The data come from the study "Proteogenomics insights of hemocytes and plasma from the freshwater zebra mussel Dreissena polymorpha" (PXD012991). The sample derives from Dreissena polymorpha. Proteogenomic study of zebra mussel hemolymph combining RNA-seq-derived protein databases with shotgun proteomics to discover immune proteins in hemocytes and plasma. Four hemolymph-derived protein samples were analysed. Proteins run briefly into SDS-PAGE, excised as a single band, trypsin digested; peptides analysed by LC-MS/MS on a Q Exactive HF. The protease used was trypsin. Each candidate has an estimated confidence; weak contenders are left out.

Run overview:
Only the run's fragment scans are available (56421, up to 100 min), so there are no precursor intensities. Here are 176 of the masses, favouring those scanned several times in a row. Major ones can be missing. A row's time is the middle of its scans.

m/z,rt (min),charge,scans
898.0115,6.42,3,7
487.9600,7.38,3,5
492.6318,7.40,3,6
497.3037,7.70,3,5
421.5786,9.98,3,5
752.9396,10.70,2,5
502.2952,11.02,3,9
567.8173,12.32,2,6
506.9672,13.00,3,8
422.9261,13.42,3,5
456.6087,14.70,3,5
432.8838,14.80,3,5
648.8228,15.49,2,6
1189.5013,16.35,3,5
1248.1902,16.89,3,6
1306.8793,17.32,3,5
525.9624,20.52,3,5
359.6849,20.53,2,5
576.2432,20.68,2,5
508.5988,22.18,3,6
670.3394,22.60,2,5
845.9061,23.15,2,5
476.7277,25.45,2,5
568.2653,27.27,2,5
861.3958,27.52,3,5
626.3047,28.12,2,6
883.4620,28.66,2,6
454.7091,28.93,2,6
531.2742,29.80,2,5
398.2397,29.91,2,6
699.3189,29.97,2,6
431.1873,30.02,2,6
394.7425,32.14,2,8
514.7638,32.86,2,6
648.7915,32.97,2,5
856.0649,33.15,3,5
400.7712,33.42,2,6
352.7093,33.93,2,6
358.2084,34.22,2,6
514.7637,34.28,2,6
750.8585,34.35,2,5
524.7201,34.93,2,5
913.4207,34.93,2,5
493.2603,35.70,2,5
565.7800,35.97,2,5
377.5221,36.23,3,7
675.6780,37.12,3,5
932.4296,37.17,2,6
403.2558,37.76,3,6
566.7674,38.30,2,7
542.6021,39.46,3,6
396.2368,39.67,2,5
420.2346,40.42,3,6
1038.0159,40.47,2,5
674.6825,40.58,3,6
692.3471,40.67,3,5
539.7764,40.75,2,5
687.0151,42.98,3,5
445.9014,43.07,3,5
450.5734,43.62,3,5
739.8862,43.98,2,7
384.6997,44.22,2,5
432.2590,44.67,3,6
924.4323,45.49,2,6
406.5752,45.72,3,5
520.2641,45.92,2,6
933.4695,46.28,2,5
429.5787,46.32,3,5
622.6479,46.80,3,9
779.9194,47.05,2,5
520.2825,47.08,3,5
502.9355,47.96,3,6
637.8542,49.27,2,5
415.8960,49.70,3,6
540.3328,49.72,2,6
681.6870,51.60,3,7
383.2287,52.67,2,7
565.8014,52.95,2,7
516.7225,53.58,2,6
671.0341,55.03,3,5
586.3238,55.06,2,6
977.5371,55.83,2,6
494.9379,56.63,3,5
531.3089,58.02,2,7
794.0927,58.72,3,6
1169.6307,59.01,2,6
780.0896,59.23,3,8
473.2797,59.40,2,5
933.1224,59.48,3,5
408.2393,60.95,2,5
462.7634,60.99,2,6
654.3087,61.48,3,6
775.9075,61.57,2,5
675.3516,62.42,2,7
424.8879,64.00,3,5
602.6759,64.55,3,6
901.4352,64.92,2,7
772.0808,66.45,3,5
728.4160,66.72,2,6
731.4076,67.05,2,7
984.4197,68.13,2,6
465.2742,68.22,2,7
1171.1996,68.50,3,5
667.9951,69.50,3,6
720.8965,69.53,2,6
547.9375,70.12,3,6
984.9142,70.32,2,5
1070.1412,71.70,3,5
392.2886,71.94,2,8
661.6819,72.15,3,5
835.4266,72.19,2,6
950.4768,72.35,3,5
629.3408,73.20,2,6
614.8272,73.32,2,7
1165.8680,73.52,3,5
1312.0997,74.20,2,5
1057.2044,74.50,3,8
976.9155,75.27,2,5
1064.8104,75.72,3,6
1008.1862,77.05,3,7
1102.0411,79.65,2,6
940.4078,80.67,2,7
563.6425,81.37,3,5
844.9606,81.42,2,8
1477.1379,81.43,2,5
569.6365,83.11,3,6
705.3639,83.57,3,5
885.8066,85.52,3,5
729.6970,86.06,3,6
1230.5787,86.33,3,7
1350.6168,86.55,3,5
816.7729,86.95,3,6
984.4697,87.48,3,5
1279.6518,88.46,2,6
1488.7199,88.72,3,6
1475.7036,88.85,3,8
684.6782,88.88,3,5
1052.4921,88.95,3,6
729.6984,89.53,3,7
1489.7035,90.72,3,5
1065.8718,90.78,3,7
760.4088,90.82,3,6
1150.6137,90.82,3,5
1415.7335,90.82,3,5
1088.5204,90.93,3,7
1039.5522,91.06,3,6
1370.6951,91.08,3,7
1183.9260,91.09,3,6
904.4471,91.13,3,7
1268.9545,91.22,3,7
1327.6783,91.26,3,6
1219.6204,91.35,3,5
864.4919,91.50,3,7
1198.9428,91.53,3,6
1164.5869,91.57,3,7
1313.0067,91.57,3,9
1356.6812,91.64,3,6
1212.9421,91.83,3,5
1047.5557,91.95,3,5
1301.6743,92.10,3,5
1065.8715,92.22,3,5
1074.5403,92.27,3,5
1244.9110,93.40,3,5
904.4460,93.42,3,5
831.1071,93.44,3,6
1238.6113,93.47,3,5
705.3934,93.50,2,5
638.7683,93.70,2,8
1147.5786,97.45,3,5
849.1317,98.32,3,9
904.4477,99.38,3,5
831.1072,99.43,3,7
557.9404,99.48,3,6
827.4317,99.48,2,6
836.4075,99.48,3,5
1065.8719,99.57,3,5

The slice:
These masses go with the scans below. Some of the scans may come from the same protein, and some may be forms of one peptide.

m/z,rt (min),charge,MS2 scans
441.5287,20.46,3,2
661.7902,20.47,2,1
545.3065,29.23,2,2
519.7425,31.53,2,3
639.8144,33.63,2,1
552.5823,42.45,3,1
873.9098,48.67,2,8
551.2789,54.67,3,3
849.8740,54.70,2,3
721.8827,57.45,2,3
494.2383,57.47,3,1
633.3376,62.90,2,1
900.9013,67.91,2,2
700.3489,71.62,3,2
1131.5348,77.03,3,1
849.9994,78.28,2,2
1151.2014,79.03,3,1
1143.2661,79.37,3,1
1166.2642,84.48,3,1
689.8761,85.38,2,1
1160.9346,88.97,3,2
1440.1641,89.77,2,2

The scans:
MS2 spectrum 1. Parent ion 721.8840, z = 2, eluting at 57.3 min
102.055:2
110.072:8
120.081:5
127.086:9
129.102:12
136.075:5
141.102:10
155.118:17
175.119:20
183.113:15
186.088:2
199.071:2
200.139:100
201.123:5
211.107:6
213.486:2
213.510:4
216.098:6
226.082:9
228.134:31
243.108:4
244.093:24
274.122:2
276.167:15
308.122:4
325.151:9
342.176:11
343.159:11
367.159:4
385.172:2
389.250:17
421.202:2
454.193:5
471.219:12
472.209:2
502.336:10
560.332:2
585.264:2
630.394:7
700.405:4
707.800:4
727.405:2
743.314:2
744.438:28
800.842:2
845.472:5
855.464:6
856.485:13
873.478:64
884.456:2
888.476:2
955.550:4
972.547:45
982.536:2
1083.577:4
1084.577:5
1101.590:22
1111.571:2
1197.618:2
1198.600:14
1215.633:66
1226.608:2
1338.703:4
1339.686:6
Sequence: NINEVENQILTR (prob. 99%)
From: F-actin cross-linking protein (DPMN_090261, A0A9D4KXE1)
Matched peaks:
102.055: Imm-E
175.119: y1+
200.139: a2+
211.107: b2-NH3+
216.098: internal NE-CO
226.082: internal NE-H2O
228.134: b2+
243.108: internal NQ
244.093: internal NE
276.167: y2+
325.151: b3-NH3+
342.176: b3+
343.159: internal NEV
389.250: y3+
454.193: b4-NH3+
471.219: b4+
502.336: y4+
630.394: y5+
727.405: y6-NH3+
744.438: y6+
855.464: y7-H2O+
873.478: y7+
972.547: y8+
1083.577: y9-H2O+
1084.577: y9-H2O+ isotope
1101.590: y9+
1197.618: y10-H2O+
1198.600: y10-NH3+
1215.633: y10+

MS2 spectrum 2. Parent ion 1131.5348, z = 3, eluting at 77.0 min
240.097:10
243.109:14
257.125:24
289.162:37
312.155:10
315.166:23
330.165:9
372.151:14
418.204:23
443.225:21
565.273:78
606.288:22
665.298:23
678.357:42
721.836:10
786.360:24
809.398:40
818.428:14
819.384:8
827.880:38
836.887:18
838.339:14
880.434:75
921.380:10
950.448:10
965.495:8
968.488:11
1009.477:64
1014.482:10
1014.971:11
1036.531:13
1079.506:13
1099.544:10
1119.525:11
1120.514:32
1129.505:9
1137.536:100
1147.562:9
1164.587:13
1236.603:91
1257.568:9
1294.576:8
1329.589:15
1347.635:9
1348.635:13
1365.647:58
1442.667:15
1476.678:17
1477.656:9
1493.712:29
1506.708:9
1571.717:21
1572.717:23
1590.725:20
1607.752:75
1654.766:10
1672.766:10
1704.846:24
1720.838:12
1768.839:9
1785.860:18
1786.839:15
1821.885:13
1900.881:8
Sequence: SVQQYKPHMDDLETINQEVQEAMIFENR (prob. 99%)
From: F-actin cross-linking protein (DPMN_090261, A0A9D4KXE1)
Matched peaks:
243.109: internal NQ
257.125: internal QQ
289.162: y2+
315.166: b3+
372.151: internal NQE
418.204: y3+
443.225: b4+
565.273: y4+
606.288: b5+
665.298: b11++
678.357: y5+
721.836: b12++
786.360: b13++
809.398: y6+
827.880: b14-H2O++
836.887: b14++
880.434: y7+
950.448: b16++
968.488: b8+
1009.477: y8+
1014.482: b17++
1099.544: b9+
1119.525: y9-H2O+
1120.514: y9-NH3+
1137.536: y9+
1236.603: y10+
1329.589: b11+
1347.635: y11-H2O+
1348.635: y11-H2O+ isotope
1365.647: y11+
1442.667: b12+
1476.678: y12-NH3+
1493.712: y12+
1571.717: b13+
1572.717: b13+ isotope
1590.725: y13-NH3+
1607.752: y13+
1654.766: b14-H2O+
1672.766: b14+
1720.838: y14+
1785.860: b15+
1821.885: y15+

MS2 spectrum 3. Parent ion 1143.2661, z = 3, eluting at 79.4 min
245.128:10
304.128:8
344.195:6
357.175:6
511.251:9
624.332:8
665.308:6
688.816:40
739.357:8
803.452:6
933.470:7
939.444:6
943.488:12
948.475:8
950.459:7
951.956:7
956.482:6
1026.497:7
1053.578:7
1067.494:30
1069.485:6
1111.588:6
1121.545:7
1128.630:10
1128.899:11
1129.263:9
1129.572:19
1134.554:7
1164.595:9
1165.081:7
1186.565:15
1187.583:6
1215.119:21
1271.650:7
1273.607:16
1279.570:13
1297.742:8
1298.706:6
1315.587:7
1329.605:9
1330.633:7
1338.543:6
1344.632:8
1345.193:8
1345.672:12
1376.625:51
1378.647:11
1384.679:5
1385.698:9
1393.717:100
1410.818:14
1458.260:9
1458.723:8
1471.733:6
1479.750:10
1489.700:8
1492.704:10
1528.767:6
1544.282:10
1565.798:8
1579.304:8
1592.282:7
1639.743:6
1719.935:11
Sequence: no reliable match

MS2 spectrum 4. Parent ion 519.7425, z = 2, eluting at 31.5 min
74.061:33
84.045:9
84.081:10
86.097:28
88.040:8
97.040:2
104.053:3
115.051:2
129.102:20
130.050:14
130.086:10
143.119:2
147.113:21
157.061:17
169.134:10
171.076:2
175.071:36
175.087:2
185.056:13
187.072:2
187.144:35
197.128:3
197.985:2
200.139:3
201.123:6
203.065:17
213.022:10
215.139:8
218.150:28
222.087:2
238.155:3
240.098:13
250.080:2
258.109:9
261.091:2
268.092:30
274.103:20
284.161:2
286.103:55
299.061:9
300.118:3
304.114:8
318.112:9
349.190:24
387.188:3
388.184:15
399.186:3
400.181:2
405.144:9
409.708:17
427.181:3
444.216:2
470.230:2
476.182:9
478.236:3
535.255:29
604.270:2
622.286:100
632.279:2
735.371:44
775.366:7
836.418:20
Sequence: DSTLSGEMAK (prob. 99%)
From: F-actin cross-linking protein (DPMN_090261, A0A9D4KXE1)
Matched peaks:
74.061: Imm-T
84.045: Imm-E-H2O
84.081: Imm-K-NH3
86.097: Imm-L/I
88.040: a1+
104.053: Imm-M
129.102: y1-H2O+
130.086: y1-NH3+
147.113: y1+
175.071: a2+
185.056: b2-H2O+
187.072: internal GE
187.144: internal TL-CO
197.128: internal TL-H2O
200.139: y2-H2O+
201.123: y2-NH3+
203.065: b2+
215.139: internal TL
218.150: y2+
261.091: internal EM
274.103: internal SGE
286.103: b3-H2O+
304.114: b3+
318.112: internal GEM
349.190: y3+
387.188: internal LSGE
399.186: b4-H2O+
405.144: internal SGEM
409.708: y8-H2O++
478.236: y4+
535.255: y5+
604.270: y6-H2O+
622.286: y6+
735.371: y7+
836.418: y8+

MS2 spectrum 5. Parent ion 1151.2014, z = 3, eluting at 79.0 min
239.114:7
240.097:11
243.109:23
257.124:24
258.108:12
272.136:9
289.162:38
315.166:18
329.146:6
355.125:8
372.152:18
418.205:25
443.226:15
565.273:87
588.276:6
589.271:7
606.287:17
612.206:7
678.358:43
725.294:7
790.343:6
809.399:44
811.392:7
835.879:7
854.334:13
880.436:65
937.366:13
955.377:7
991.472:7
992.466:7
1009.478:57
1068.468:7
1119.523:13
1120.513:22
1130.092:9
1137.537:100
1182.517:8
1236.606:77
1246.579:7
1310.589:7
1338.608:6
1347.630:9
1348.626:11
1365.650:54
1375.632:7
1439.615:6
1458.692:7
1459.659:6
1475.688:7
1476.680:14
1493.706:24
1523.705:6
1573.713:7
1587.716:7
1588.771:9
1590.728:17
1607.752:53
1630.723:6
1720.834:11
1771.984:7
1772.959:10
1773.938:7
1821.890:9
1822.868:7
Relative to scan 2, the neutral mass is about 59.00 Da heavier. The peaks in common include scan 2's y8+, y9+, y10+, y11+, y12+, y13+, y14+ and y15+. Moved by the same mass: scan 2's b13+ to 1630.723.
Sequence: SVQQYK[Carbamyl]PHM[Oxidation]DDLETINQEVQEAMIFENR (prob. 85%) or none of these (prob. 15%)
From: F-actin cross-linking protein (DPMN_090261, A0A9D4KXE1)
Matched peaks:
240.097: internal QE-H2O
243.109: internal NQ
257.124: internal QQ
258.108: internal QE
272.136: y2-NH3+
289.162: y2+
315.166: b3+
329.146: internal QEA
372.152: internal NQE
418.205: y3+
443.226: b4+
565.273: y4+
588.276: b5-H2O+
606.287: b5+
612.206: internal PHM[Oxidation]DD
678.358: y5+
725.294: internal PHM[Oxidation]DDL
809.399: y6+
880.436: y7+
991.472: y8-H2O+
1009.478: y8+
1119.523: y9-H2O+
1120.513: y9-NH3+
1137.537: y9+
1236.606: y10+
1347.630: y11-H2O+
1348.626: y11-NH3+
1365.650: y11+
1475.688: y12-H2O+
1476.680: y12-NH3+
1493.706: y12+
1573.713: b26-NH3++
1590.728: y13-NH3+
1607.752: y13+
1630.723: b13+
1720.834: y14+
1821.890: y15+

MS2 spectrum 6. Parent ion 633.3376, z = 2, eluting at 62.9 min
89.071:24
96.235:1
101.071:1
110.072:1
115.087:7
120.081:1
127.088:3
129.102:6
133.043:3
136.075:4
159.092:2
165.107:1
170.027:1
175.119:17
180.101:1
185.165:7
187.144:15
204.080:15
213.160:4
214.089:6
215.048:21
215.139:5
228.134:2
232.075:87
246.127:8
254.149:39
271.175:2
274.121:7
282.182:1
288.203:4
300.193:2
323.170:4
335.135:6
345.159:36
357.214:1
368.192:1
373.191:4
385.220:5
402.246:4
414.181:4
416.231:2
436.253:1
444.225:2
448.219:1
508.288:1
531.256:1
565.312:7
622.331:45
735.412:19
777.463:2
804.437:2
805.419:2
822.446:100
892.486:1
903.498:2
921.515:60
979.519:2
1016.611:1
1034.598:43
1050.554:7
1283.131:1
Sequence: AC[Carbamidomethyl]LVSLGYNIR (prob. 99%)
From: F-actin cross-linking protein (DPMN_090261, A0A9D4KXE1)
Matched peaks:
133.043: Imm-C(cam)
136.075: Imm-Y
175.119: y1+
185.165: internal LV-CO
204.080: a2+
213.160: internal LV
228.134: internal NI
232.075: b2+
246.127: internal C[Carbamidomethyl]L-CO
271.175: y2-NH3+
274.121: internal C[Carbamidomethyl]L
282.182: internal LVS-H2O
288.203: y2+
300.193: internal LVS
335.135: internal GYN
345.159: b3+
357.214: internal VSLG
373.191: internal C[Carbamidomethyl]LV
385.220: y3-NH3+
402.246: y3+
416.231: a4+
444.225: b4+
448.219: internal LGYN
531.256: b5+
565.312: y4+
622.331: y5+
735.412: y6+
804.437: y7-H2O+
805.419: y7-NH3+
822.446: y7+
903.498: y8-H2O+
921.515: y8+
1034.598: y9+

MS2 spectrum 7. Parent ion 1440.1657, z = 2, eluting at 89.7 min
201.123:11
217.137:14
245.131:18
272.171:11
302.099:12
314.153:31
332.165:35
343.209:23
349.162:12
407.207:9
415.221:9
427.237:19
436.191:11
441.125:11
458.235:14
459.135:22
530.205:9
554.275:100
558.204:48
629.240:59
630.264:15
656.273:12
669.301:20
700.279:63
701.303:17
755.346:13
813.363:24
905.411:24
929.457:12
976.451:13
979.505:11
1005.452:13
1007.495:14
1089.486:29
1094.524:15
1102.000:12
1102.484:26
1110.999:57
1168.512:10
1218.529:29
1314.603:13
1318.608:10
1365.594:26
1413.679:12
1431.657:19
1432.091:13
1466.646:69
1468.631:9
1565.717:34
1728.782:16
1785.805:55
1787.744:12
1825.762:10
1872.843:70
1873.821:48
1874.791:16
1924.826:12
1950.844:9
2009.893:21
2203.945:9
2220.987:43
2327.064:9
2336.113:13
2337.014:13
Sequence: IMSIVDPNHSGYVTFEC[Carbamidomethyl]FLDFMTR (prob. 99%)
From: F-actin cross-linking protein (DPMN_090261, A0A9D4KXE1)
Matched peaks:
201.123: internal SI
217.137: a2+
245.131: b2+
314.153: b3-H2O+
332.165: b3+
349.162: internal PNH
407.207: y3+
415.221: internal SIVD
427.237: b4-H2O+
436.191: internal PNHS
554.275: y4+
669.301: y5+
929.457: y7+
979.505: a9+
1005.452: y16++
1007.495: b9+
1089.486: y8+
1094.524: b10+
1102.000: y18-H2O++
1102.484: y18-NH3++
1110.999: y18++
1168.512: y19++
1218.529: y9+
1314.603: b12+
1365.594: y10+
1413.679: b13+
1431.657: prec-NH3++
1466.646: y11+
1565.717: y12+
1728.782: y13+
1785.805: y14+
1872.843: y15+
2009.893: y16+
2203.945: y18-NH3+
2220.987: y18+

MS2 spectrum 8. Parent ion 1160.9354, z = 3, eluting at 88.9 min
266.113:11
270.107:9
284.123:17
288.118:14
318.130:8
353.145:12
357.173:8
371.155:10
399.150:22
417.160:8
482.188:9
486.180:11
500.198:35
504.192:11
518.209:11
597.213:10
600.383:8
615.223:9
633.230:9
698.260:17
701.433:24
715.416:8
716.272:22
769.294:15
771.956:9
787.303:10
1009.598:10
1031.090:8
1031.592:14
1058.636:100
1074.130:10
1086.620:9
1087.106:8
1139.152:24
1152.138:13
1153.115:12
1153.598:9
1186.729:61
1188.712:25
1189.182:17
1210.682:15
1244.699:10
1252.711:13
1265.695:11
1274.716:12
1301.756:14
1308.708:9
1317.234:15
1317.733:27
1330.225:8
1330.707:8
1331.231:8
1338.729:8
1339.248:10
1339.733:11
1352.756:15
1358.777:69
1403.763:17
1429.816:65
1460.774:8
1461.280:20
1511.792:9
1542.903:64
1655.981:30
Sequence: unknown

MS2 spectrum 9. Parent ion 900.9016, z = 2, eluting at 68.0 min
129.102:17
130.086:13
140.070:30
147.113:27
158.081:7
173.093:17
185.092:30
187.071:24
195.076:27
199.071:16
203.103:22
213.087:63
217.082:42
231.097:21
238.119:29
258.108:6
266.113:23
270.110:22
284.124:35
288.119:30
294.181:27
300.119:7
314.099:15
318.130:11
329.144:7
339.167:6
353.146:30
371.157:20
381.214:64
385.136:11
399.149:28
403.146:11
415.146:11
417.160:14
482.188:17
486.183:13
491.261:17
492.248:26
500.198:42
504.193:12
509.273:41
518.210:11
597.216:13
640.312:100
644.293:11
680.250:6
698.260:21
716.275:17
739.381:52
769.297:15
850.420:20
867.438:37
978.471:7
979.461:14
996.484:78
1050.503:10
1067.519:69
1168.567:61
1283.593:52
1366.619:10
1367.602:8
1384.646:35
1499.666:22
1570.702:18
Sequence: ETADTDTAEQVMQSFK (prob. 99%)
From: F-actin cross-linking protein (DPMN_090261, A0A9D4KXE1)
Matched peaks:
129.102: y1-H2O+
130.086: y1-NH3+
147.113: y1+
173.093: internal TA
187.071: internal AD
199.071: internal DT-H2O
203.103: a2+
213.087: b2-H2O+
217.082: internal DT
231.097: b2+
258.108: internal EQ
270.110: internal TAD-H2O
284.124: b3-H2O+
288.119: internal TAD
294.181: y2+
300.119: internal TDT-H2O
318.130: internal TDT
329.144: internal AEQ
381.214: y3+
399.149: b4-H2O+
403.146: internal ADTD
417.160: b4+
491.261: y4-H2O+
492.248: y4-NH3+
500.198: b5-H2O+
509.273: y4+
518.210: b5+
640.312: y5+
716.275: b7-H2O+
739.381: y6+
850.420: y7-NH3+
867.438: y7+
978.471: y8-H2O+
979.461: y8-NH3+
996.484: y8+
1067.519: y9+
1168.567: y10+
1283.593: y11+
1366.619: y12-H2O+
1367.602: y12-NH3+
1384.646: y12+
1499.666: y13+
1570.702: y14+

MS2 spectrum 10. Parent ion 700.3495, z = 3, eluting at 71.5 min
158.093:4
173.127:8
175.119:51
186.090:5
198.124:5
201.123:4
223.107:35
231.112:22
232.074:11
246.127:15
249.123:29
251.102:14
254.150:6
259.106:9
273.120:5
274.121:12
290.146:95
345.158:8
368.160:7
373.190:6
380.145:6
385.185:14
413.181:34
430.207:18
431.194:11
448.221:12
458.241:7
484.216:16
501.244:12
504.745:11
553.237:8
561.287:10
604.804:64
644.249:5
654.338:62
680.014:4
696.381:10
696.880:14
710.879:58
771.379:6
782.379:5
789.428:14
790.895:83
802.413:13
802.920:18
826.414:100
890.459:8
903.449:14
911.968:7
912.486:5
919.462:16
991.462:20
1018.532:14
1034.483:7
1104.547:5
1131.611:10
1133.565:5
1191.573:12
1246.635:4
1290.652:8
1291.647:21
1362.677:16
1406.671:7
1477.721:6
Sequence: EFK[Carbamyl]AC[Carbamidomethyl]LVSLGYNIRDDR (prob. 90%)
From: F-actin cross-linking protein (DPMN_090261, A0A9D4KXE1)
Matched peaks:
158.093: y1-NH3+
173.127: internal SL-CO
175.119: y1+
201.123: internal SL
232.074: internal AC[Carbamidomethyl]
246.127: internal C[Carbamidomethyl]L-CO
249.123: a2+
259.106: b2-H2O+
273.120: y2-NH3+
274.121: internal C[Carbamidomethyl]L
290.146: y2+
345.158: internal AC[Carbamidomethyl]L
373.190: internal C[Carbamidomethyl]LV
430.207: b3-H2O+
431.194: b3-NH3+
448.221: b3+
501.244: b4-H2O+
504.745: y8++
561.287: y9++
604.804: y10++
654.338: y11++
710.879: y12++
771.379: y6-NH3+
782.379: y13-NH3++
790.895: y13++
826.414: y14++
903.449: y15-NH3++
911.968: y15++
991.462: y8-NH3+
1104.547: y9-NH3+
1191.573: y10-NH3+
1290.652: y11-NH3+

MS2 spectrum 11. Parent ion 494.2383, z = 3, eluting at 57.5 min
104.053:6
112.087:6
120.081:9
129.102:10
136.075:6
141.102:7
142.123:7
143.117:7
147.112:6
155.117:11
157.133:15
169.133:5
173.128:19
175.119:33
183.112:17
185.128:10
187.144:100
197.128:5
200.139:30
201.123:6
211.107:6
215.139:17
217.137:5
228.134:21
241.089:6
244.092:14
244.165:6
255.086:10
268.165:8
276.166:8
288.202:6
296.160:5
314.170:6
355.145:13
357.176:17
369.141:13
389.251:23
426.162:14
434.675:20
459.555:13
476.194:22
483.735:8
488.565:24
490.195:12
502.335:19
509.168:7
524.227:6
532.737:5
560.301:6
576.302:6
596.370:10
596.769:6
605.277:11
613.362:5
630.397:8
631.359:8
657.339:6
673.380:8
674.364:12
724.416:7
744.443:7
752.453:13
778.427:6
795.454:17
Relative to scan 1, the neutral mass is about 37.94 Da heavier. Recurring here: that scan's b2+, y1+, y2+, y3+, y4+, y5+ and y6+. Moved by the same mass: scan 1's b4+ to 509.168.
Sequence: NINEVENQILTR plus a calcium ion in place of two protons (+37.947 Da), site not determined (prob. 90%)
From: F-actin cross-linking protein (DPMN_090261, A0A9D4KXE1)
Matched peaks:
112.087: Imm-R-NH3
175.119: y1+
200.139: a2+
211.107: b2-NH3+
228.134: b2+
276.166: y2+
389.251: y3+
488.565: prec-NH3+++
502.335: y4+
509.168: b4+
613.362: y5-NH3+
630.397: y5+
744.443: y6+

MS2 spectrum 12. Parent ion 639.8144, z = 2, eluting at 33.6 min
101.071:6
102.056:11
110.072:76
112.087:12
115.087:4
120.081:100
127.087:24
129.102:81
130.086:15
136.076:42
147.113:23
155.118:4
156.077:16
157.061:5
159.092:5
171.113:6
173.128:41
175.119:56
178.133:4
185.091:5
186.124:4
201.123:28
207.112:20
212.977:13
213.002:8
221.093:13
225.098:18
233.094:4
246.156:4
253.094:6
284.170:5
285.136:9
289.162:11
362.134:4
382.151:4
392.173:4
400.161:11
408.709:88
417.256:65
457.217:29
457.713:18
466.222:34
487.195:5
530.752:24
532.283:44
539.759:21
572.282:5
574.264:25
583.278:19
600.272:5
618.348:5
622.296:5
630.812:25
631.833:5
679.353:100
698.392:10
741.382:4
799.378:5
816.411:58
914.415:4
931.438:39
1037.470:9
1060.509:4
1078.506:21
Sequence: LSFN[Deamidated]HFDKNR (prob. 99%)
From: F-actin cross-linking protein (DPMN_090261, A0A9D4KXE1)
Matched peaks:
110.072: Imm-H
112.087: Imm-R-NH3
120.081: Imm-F
173.128: a2+
175.119: y1+
201.123: b2+
225.098: internal N[Deamidated]H-CO
253.094: internal N[Deamidated]H
285.136: internal HF
289.162: y2+
400.161: internal FN[Deamidated]H
408.709: y6++
417.256: y3+
457.217: y7-H2O++
457.713: y7-NH3++
466.222: y7++
487.195: internal SFN[Deamidated]H
530.752: y8-H2O++
532.283: y4+
539.759: y8++
572.282: a5+
574.264: y9-H2O++
583.278: y9++
600.272: b5+
630.812: prec-H2O++
679.353: y5+
799.378: y6-NH3+
816.411: y6+
914.415: y7-NH3+
931.438: y7+
1078.506: y8+

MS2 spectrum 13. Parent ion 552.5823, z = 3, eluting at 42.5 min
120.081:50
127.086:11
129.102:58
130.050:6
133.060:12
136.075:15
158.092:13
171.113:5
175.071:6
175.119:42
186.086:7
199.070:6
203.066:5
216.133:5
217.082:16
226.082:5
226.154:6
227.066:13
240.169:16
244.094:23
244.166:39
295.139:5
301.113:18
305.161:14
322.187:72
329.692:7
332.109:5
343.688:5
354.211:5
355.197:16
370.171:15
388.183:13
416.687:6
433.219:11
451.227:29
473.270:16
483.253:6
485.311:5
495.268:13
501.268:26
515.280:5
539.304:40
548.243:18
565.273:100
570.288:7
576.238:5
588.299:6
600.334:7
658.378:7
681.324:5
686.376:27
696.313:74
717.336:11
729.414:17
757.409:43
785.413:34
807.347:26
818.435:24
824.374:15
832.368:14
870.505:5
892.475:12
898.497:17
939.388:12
Sequence: DSKGISEDQMNEFR (prob. 99%)
From: F-actin cross-linking protein (DPMN_090261, A0A9D4KXE1)
Matched peaks:
120.081: Imm-F
158.092: y1-NH3+
171.113: internal GI
175.071: a2+
175.119: y1+
199.070: internal SE-H2O
203.066: b2+
216.133: internal SK
217.082: internal SE
244.094: internal DQ
305.161: y2-NH3+
322.187: y2+
332.109: internal SED
370.171: b4-H2O+
388.183: b4+
416.687: b8++
433.219: y3-H2O+
451.227: y3+
473.270: a5+
483.253: b5-H2O+
501.268: b5+
548.243: y4-NH3+
565.273: y4+
570.288: b6-H2O+
588.299: b6+
696.313: y5+
717.336: b7+
807.347: y6-NH3+
824.374: y6+
832.368: b8+

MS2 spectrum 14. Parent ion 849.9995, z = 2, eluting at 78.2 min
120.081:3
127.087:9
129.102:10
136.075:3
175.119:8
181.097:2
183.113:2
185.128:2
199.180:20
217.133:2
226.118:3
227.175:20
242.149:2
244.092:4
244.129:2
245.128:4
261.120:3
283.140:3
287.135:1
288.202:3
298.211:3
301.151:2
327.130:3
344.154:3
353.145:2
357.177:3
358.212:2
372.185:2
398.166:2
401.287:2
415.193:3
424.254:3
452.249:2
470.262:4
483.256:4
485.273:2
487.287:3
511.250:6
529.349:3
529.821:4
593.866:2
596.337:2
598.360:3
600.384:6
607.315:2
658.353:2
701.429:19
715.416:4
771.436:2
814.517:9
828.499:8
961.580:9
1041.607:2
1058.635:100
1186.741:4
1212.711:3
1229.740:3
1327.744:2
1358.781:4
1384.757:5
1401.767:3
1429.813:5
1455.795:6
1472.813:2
Sequence: ILAGDK[Carbamyl]PFITAQILR (prob. 90%)
From: F-actin cross-linking protein (DPMN_090261, A0A9D4KXE1)
Matched peaks:
120.081: Imm-F
175.119: y1+
185.128: internal LA
199.180: a2+
217.133: internal PF-CO
227.175: b2+
242.149: internal QI
244.092: internal AGD
245.128: internal PF
283.140: internal TAQ-H2O
287.135: internal DK[Carbamyl]
288.202: y2+
298.211: b3+
301.151: internal TAQ
344.154: internal GDK[Carbamyl]
357.177: internal LAGD
358.212: internal PFI
401.287: y3+
415.193: internal AGDK[Carbamyl]
452.249: b5-H2O+
470.262: b5+
529.349: y4+
529.821: y9++
600.384: y5+
658.353: internal PFITAQ
701.429: y6+
814.517: y7+
961.580: y8+
1041.607: y9-NH3+
1058.635: y9+
1212.711: y10-NH3+
1229.740: y10+
1327.744: y11-NH3+
1384.757: y12-NH3+
1401.767: y12+
1455.795: y13-NH3+
1472.813: y13+

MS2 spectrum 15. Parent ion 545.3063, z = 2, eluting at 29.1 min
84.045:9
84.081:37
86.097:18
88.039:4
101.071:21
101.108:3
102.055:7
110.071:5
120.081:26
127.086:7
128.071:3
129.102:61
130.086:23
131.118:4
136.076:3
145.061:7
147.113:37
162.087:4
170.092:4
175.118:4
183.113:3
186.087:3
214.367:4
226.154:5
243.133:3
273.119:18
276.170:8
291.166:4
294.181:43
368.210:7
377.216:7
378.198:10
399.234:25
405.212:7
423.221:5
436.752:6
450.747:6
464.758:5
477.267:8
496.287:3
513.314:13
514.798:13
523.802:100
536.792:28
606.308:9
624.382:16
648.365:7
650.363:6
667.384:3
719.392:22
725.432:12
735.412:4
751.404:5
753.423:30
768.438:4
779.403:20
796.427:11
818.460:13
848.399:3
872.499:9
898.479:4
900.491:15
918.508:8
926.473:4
Sequence: RLEPK[Carbamyl]EFK (prob. 90%)
From: F-actin cross-linking protein (DPMN_090261, A0A9D4KXE1)
Matched peaks:
84.045: Imm-E-H2O
84.081: Imm-K-NH3
86.097: Imm-L/I
101.108: Imm-K
102.055: Imm-E
120.081: Imm-F
129.102: y1-H2O+
130.086: y1-NH3+
147.113: y1+
276.170: y2-H2O+
294.181: y2+
399.234: b3+
405.212: y3-H2O+
423.221: y3+
496.287: b4+
536.792: prec-NH3++
650.363: b5-NH3+
667.384: b5+
768.438: a6+
779.403: b6-NH3+
796.427: b6+
926.473: b7-NH3+

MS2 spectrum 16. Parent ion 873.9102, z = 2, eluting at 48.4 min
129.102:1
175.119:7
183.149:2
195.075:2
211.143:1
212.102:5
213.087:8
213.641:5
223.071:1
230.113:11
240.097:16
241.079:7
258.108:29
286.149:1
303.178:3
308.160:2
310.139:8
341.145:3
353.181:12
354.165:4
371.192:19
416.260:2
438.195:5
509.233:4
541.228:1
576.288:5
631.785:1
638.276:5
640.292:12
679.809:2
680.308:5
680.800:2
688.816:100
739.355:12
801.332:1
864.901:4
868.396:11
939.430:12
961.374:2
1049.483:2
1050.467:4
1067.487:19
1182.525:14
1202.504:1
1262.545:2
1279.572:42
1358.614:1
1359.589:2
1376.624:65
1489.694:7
Sequence: QELPPDQAEYC[Carbamidomethyl]IQR (prob. 99%)
From: F-actin cross-linking protein (DPMN_090261, A0A9D4KXE1)
Matched peaks:
175.119: y1+
183.149: internal LP-CO
211.143: internal LP
213.087: internal PD
230.113: a2+
240.097: b2-H2O+
241.079: b2-NH3+
258.108: b2+
286.149: y2-NH3+
303.178: y2+
310.139: internal PPD
341.145: internal PDQ
353.181: b3-H2O+
354.165: b3-NH3+
371.192: b3+
416.260: y3+
438.195: internal PPDQ
509.233: internal PPDQA
541.228: internal PDQAE
576.288: y4+
638.276: internal PPDQAE
640.292: y10++
679.809: y11-H2O++
680.308: y11-NH3++
688.816: y11++
739.355: y5+
864.901: prec-H2O++
868.396: y6+
939.430: y7+
1049.483: y8-H2O+
1050.467: y8-NH3+
1067.487: y8+
1182.525: y9+
1262.545: y10-NH3+
1279.572: y10+
1358.614: y11-H2O+
1359.589: y11-NH3+
1376.624: y11+
1489.694: y12+

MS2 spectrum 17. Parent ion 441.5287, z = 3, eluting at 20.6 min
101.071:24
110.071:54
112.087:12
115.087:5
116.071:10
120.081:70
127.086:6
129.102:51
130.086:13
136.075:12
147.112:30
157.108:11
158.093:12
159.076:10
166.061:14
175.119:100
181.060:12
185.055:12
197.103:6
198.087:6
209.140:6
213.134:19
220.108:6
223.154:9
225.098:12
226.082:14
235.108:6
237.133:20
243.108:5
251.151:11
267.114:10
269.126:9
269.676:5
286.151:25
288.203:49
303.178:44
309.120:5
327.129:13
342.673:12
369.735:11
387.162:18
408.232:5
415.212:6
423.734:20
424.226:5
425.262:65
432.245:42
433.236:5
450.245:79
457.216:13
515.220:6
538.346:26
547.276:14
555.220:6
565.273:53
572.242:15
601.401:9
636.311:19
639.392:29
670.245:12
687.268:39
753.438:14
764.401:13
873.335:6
Sequence: DDRQGDADFQR (prob. 99%)
From: F-actin cross-linking protein (DPMN_090261, A0A9D4KXE1)
Matched peaks:
101.071: Imm-Q
112.087: Imm-R-NH3
120.081: Imm-F
157.108: y1-H2O+
158.093: y1-NH3+
175.119: y1+
286.151: y2-NH3+
303.178: y2+
387.162: b3+
450.245: y3+
457.216: internal DRQG
515.220: b4+
555.220: b5-NH3+
565.273: y4+
572.242: b5+
636.311: y5+
670.245: b6-NH3+
687.268: b6+
873.335: b8+

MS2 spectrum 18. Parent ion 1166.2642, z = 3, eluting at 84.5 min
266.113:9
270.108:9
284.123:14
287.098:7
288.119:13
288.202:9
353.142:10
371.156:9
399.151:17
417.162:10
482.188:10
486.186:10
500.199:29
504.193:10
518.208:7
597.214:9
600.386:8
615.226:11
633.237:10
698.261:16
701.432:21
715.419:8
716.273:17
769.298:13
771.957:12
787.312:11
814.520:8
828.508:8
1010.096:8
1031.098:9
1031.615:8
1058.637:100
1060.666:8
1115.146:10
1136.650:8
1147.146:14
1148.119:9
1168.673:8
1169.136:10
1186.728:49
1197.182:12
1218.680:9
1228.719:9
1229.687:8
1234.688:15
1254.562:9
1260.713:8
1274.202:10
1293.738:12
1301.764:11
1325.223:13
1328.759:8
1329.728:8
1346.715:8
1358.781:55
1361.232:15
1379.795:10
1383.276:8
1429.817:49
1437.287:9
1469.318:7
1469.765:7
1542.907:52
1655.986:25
Compared with scan 14, this peptide measures about 1797.79 Da heavier. The peaks in common include that scan's y2+, y5+, y6+, y7+ and y9+.
Sequence: ETADTDTAEQVM[Oxidation]QSFK[Carbamyl]ILAGDKPFITAQILR (prob. 70%) or none of these (prob. 30%)
From: F-actin cross-linking protein (DPMN_090261, A0A9D4KXE1), if the peptide is right
Matched peaks:
270.108: internal TAD-H2O
284.123: b3-H2O+
288.119: internal TAD
288.202: y2+
399.151: b4-H2O+
417.162: b4+
500.199: b5-H2O+
518.208: b5+
600.386: y5+
615.226: b6-H2O+
633.237: b6+
701.432: y6+
715.419: y13++
716.273: b7-H2O+
771.957: y14++
787.312: b8-H2O+
814.520: y7+
828.508: y15++
1031.098: y18++
1058.637: y9+
1186.728: y10+
1301.764: y11+
1346.715: y23++
1358.781: y12+
1429.817: y13+
1542.907: y14+
1655.986: y15+

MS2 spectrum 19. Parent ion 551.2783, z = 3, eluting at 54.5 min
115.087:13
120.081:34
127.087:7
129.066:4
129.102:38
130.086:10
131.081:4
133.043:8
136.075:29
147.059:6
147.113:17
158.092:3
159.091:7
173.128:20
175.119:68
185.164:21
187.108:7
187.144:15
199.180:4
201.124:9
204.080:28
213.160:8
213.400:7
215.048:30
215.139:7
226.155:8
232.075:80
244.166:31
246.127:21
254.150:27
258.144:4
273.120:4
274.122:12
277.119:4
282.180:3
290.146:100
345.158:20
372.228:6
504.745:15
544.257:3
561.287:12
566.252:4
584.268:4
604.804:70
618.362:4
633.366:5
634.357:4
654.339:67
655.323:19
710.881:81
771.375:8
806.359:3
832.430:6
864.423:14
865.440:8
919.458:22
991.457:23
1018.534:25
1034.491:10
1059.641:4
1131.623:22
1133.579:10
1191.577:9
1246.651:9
Against scan 6, the neutral mass is about 386.15 Da heavier. Shared peaks include that scan's b2+, b3+ and y1+.
Sequence: AC[Carbamidomethyl]LVSLGYNIRDDR (prob. 99%)
From: F-actin cross-linking protein (DPMN_090261, A0A9D4KXE1)
Matched peaks:
133.043: Imm-C(cam)
136.075: Imm-Y
158.092: y1-NH3+
173.128: internal SL-CO
175.119: y1+
185.164: internal LV-CO
187.108: internal VS
201.124: internal SL
204.080: a2+
213.160: internal LV
232.075: b2+
246.127: internal C[Carbamidomethyl]L-CO
258.144: internal SLG
273.120: y2-NH3+
274.122: internal C[Carbamidomethyl]L
290.146: y2+
345.158: b3+
504.745: y8++
561.287: y9++
604.804: y10++
654.339: y11++
710.881: y12++
771.375: y6-NH3+
864.423: b8+
991.457: y8-NH3+
1191.577: y10-NH3+

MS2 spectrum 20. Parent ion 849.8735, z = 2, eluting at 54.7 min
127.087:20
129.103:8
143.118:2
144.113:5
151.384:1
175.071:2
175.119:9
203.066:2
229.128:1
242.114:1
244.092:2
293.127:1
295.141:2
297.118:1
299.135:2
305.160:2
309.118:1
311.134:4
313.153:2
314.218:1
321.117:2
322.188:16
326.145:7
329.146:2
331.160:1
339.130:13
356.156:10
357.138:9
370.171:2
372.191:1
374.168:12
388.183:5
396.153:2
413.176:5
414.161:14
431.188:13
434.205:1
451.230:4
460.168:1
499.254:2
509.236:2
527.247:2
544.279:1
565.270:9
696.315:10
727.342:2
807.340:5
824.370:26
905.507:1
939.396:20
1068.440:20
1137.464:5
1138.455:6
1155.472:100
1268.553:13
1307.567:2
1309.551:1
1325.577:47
Relative to scan 13, the neutral mass is about 43.01 Da heavier. The peaks in common include scan 13's b2+, y1+, y2+, y3+, y4+, y5+ and y6+. Moved by the same mass: scan 13's b4+ to 431.188, b5+ to 544.279.
Sequence: DSK[Carbamyl]GISEDQMNEFR (prob. 85%) or none of these (prob. 15%)
From: F-actin cross-linking protein (DPMN_090261, A0A9D4KXE1)
Matched peaks:
175.071: a2+
175.119: y1+
203.066: b2+
229.128: internal K[Carbamyl]G
244.092: internal DQ
305.160: y2-NH3+
322.188: y2+
356.156: b3-H2O+
357.138: b3-NH3+
374.168: b3+
413.176: b4-H2O+
414.161: b4-NH3+
431.188: b4+
434.205: y3-NH3+
451.230: y3+
460.168: internal SEDQ
527.247: b5-NH3+
544.279: b5+
565.270: y4+
696.315: y5+
807.340: y6-NH3+
824.370: y6+
939.396: y7+
1068.440: y8+
1137.464: y9-H2O+
1138.455: y9-NH3+
1155.472: y9+
1268.553: y10+
1307.567: y11-H2O+
1325.577: y11+

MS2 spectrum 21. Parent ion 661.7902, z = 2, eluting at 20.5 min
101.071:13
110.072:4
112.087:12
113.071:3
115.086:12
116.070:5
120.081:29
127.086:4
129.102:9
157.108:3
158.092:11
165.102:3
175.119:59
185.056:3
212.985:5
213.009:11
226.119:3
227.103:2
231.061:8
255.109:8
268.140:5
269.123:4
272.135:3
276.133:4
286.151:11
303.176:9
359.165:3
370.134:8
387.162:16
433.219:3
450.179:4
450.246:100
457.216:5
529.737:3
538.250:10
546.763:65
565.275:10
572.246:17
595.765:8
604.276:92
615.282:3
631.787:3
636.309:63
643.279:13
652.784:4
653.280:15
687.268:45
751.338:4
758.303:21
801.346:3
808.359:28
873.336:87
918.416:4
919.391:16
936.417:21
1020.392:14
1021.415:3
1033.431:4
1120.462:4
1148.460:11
The same neutral mass as scan 17, at another charge and at about the same time. The peaks in common include scan 17's b5+, b6+, b8+, y1+, y2+, y3+, y4+ and y5+.
Sequence: DDRQGDADFQR (prob. 99%)
From: F-actin cross-linking protein (DPMN_090261, A0A9D4KXE1)
Matched peaks:
101.071: Imm-Q
112.087: Imm-R-NH3
120.081: Imm-F
157.108: y1-H2O+
158.092: y1-NH3+
175.119: y1+
231.061: b2+
272.135: internal DR
276.133: internal FQ
286.151: y2-NH3+
303.176: y2+
359.165: a3+
370.134: b3-NH3+
387.162: b3+
433.219: y3-NH3+
450.246: y3+
457.216: internal DRQG
538.250: y9-NH3++
546.763: y9++
565.275: y4+
572.246: b5+
595.765: y10-NH3++
604.276: y10++
636.309: y5+
652.784: prec-H2O++
653.280: prec-NH3++
687.268: b6+
751.338: y6+
758.303: b7+
808.359: y7+
873.336: b8+
919.391: y8-NH3+
936.417: y8+
1020.392: b9+
1120.462: a10+
1148.460: b10+

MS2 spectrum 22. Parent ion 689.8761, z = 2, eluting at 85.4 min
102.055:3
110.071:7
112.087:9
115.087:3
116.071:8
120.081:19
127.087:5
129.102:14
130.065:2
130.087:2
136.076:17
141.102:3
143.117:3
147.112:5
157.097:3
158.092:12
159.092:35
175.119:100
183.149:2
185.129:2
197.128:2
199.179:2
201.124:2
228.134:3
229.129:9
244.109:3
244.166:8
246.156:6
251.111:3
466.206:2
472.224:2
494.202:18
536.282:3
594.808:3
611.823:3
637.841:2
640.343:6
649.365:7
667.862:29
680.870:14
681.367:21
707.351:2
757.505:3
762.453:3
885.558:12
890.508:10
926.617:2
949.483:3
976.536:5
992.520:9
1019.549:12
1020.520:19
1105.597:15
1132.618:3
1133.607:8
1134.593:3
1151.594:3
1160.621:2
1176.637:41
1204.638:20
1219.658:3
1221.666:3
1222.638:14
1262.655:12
Sequence: VGWEQLLTAIAR and a sodium ion in place of a proton (+21.982 Da), position not fixed by the fragments (prob. 90%)
From: F-actin cross-linking protein (DPMN_090261, A0A9D4KXE1)
Matched peaks:
112.087: Imm-R-NH3
129.102: a2+
157.097: b2+
158.092: y1-NH3+
159.092: Imm-W
175.119: y1+
185.129: internal AI
229.129: y2-NH3+
244.109: internal GW
246.156: y2+
466.206: a4+
494.202: b4+
611.823: y10++
640.343: y11++
680.870: prec-H2O++
681.367: prec-NH3++
757.505: y7+
885.558: y8+
949.483: b8+
992.520: a9+
1019.549: y9-NH3+
1020.520: b9+
1105.597: a10+
1133.607: b10+
1176.637: a11+
1204.638: b11+
1222.638: y10+
1262.655: y11-NH3+

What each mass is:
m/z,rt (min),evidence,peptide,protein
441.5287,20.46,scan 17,DDRQGDADFQR,F-actin cross-linking protein (A0A9D4KXE1)
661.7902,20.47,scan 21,DDRQGDADFQR,F-actin cross-linking protein (A0A9D4KXE1)
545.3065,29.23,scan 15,RLEPK[Carbamyl]EFK,F-actin cross-linking protein (A0A9D4KXE1)
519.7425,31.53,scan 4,DSTLSGEMAK,F-actin cross-linking protein (A0A9D4KXE1)
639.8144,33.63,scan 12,LSFN[Deamidated]HFDKNR,F-actin cross-linking protein (A0A9D4KXE1)
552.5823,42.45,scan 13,DSKGISEDQMNEFR,F-actin cross-linking protein (A0A9D4KXE1)
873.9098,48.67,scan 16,QELPPDQAEYC[Carbamidomethyl]IQR,F-actin cross-linking protein (A0A9D4KXE1)
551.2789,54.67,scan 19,AC[Carbamidomethyl]LVSLGYNIRDDR,F-actin cross-linking protein (A0A9D4KXE1)
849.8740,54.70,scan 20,DSK[Carbamyl]GISEDQMNEFR,F-actin cross-linking protein (A0A9D4KXE1)
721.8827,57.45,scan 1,NINEVENQILTR,F-actin cross-linking protein (A0A9D4KXE1)
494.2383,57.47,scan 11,"NINEVENQILTR, carrying a calcium ion in place of two protons (+37.947 Da) at an undetermined site",F-actin cross-linking protein (A0A9D4KXE1)
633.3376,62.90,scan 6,AC[Carbamidomethyl]LVSLGYNIR,F-actin cross-linking protein (A0A9D4KXE1)
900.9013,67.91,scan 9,ETADTDTAEQVMQSFK,F-actin cross-linking protein (A0A9D4KXE1)
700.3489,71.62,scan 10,EFK[Carbamyl]AC[Carbamidomethyl]LVSLGYNIRDDR,F-actin cross-linking protein (A0A9D4KXE1)
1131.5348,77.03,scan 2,SVQQYKPHMDDLETINQEVQEAMIFENR,F-actin cross-linking protein (A0A9D4KXE1)
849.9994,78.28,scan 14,ILAGDK[Carbamyl]PFITAQILR,F-actin cross-linking protein (A0A9D4KXE1)
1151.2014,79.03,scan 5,SVQQYK[Carbamyl]PHM[Oxidation]DDLETINQEVQEAMIFENR,F-actin cross-linking protein (A0A9D4KXE1)
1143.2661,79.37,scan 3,not assigned,-
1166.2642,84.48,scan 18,ETADTDTAEQVM[Oxidation]QSFK[Carbamyl]ILAGDKPFITAQILR (uncertain),"F-actin cross-linking protein (A0A9D4KXE1), if the peptide is right"
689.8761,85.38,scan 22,"VGWEQLLTAIAR and a sodium ion in place of a proton (+21.982 Da), position not fixed by the fragments",F-actin cross-linking protein (A0A9D4KXE1)
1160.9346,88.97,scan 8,not assigned,-
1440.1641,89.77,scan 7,IMSIVDPNHSGYVTFEC[Carbamidomethyl]FLDFMTR,F-actin cross-linking protein (A0A9D4KXE1)

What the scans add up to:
- Scans 1, 2, 4, 5, 6, 7, 9, 10, 11, 12, 13, 14, 15, 16, 17, 19, 20, 21 and 22: 15 peptides of F-actin cross-linking protein (DPMN_090261, A0A9D4KXE1). These scans cover residues 613-622, 675-702, 713-760 and 763-861 of its 927 residues. Scan 18 may belong here too.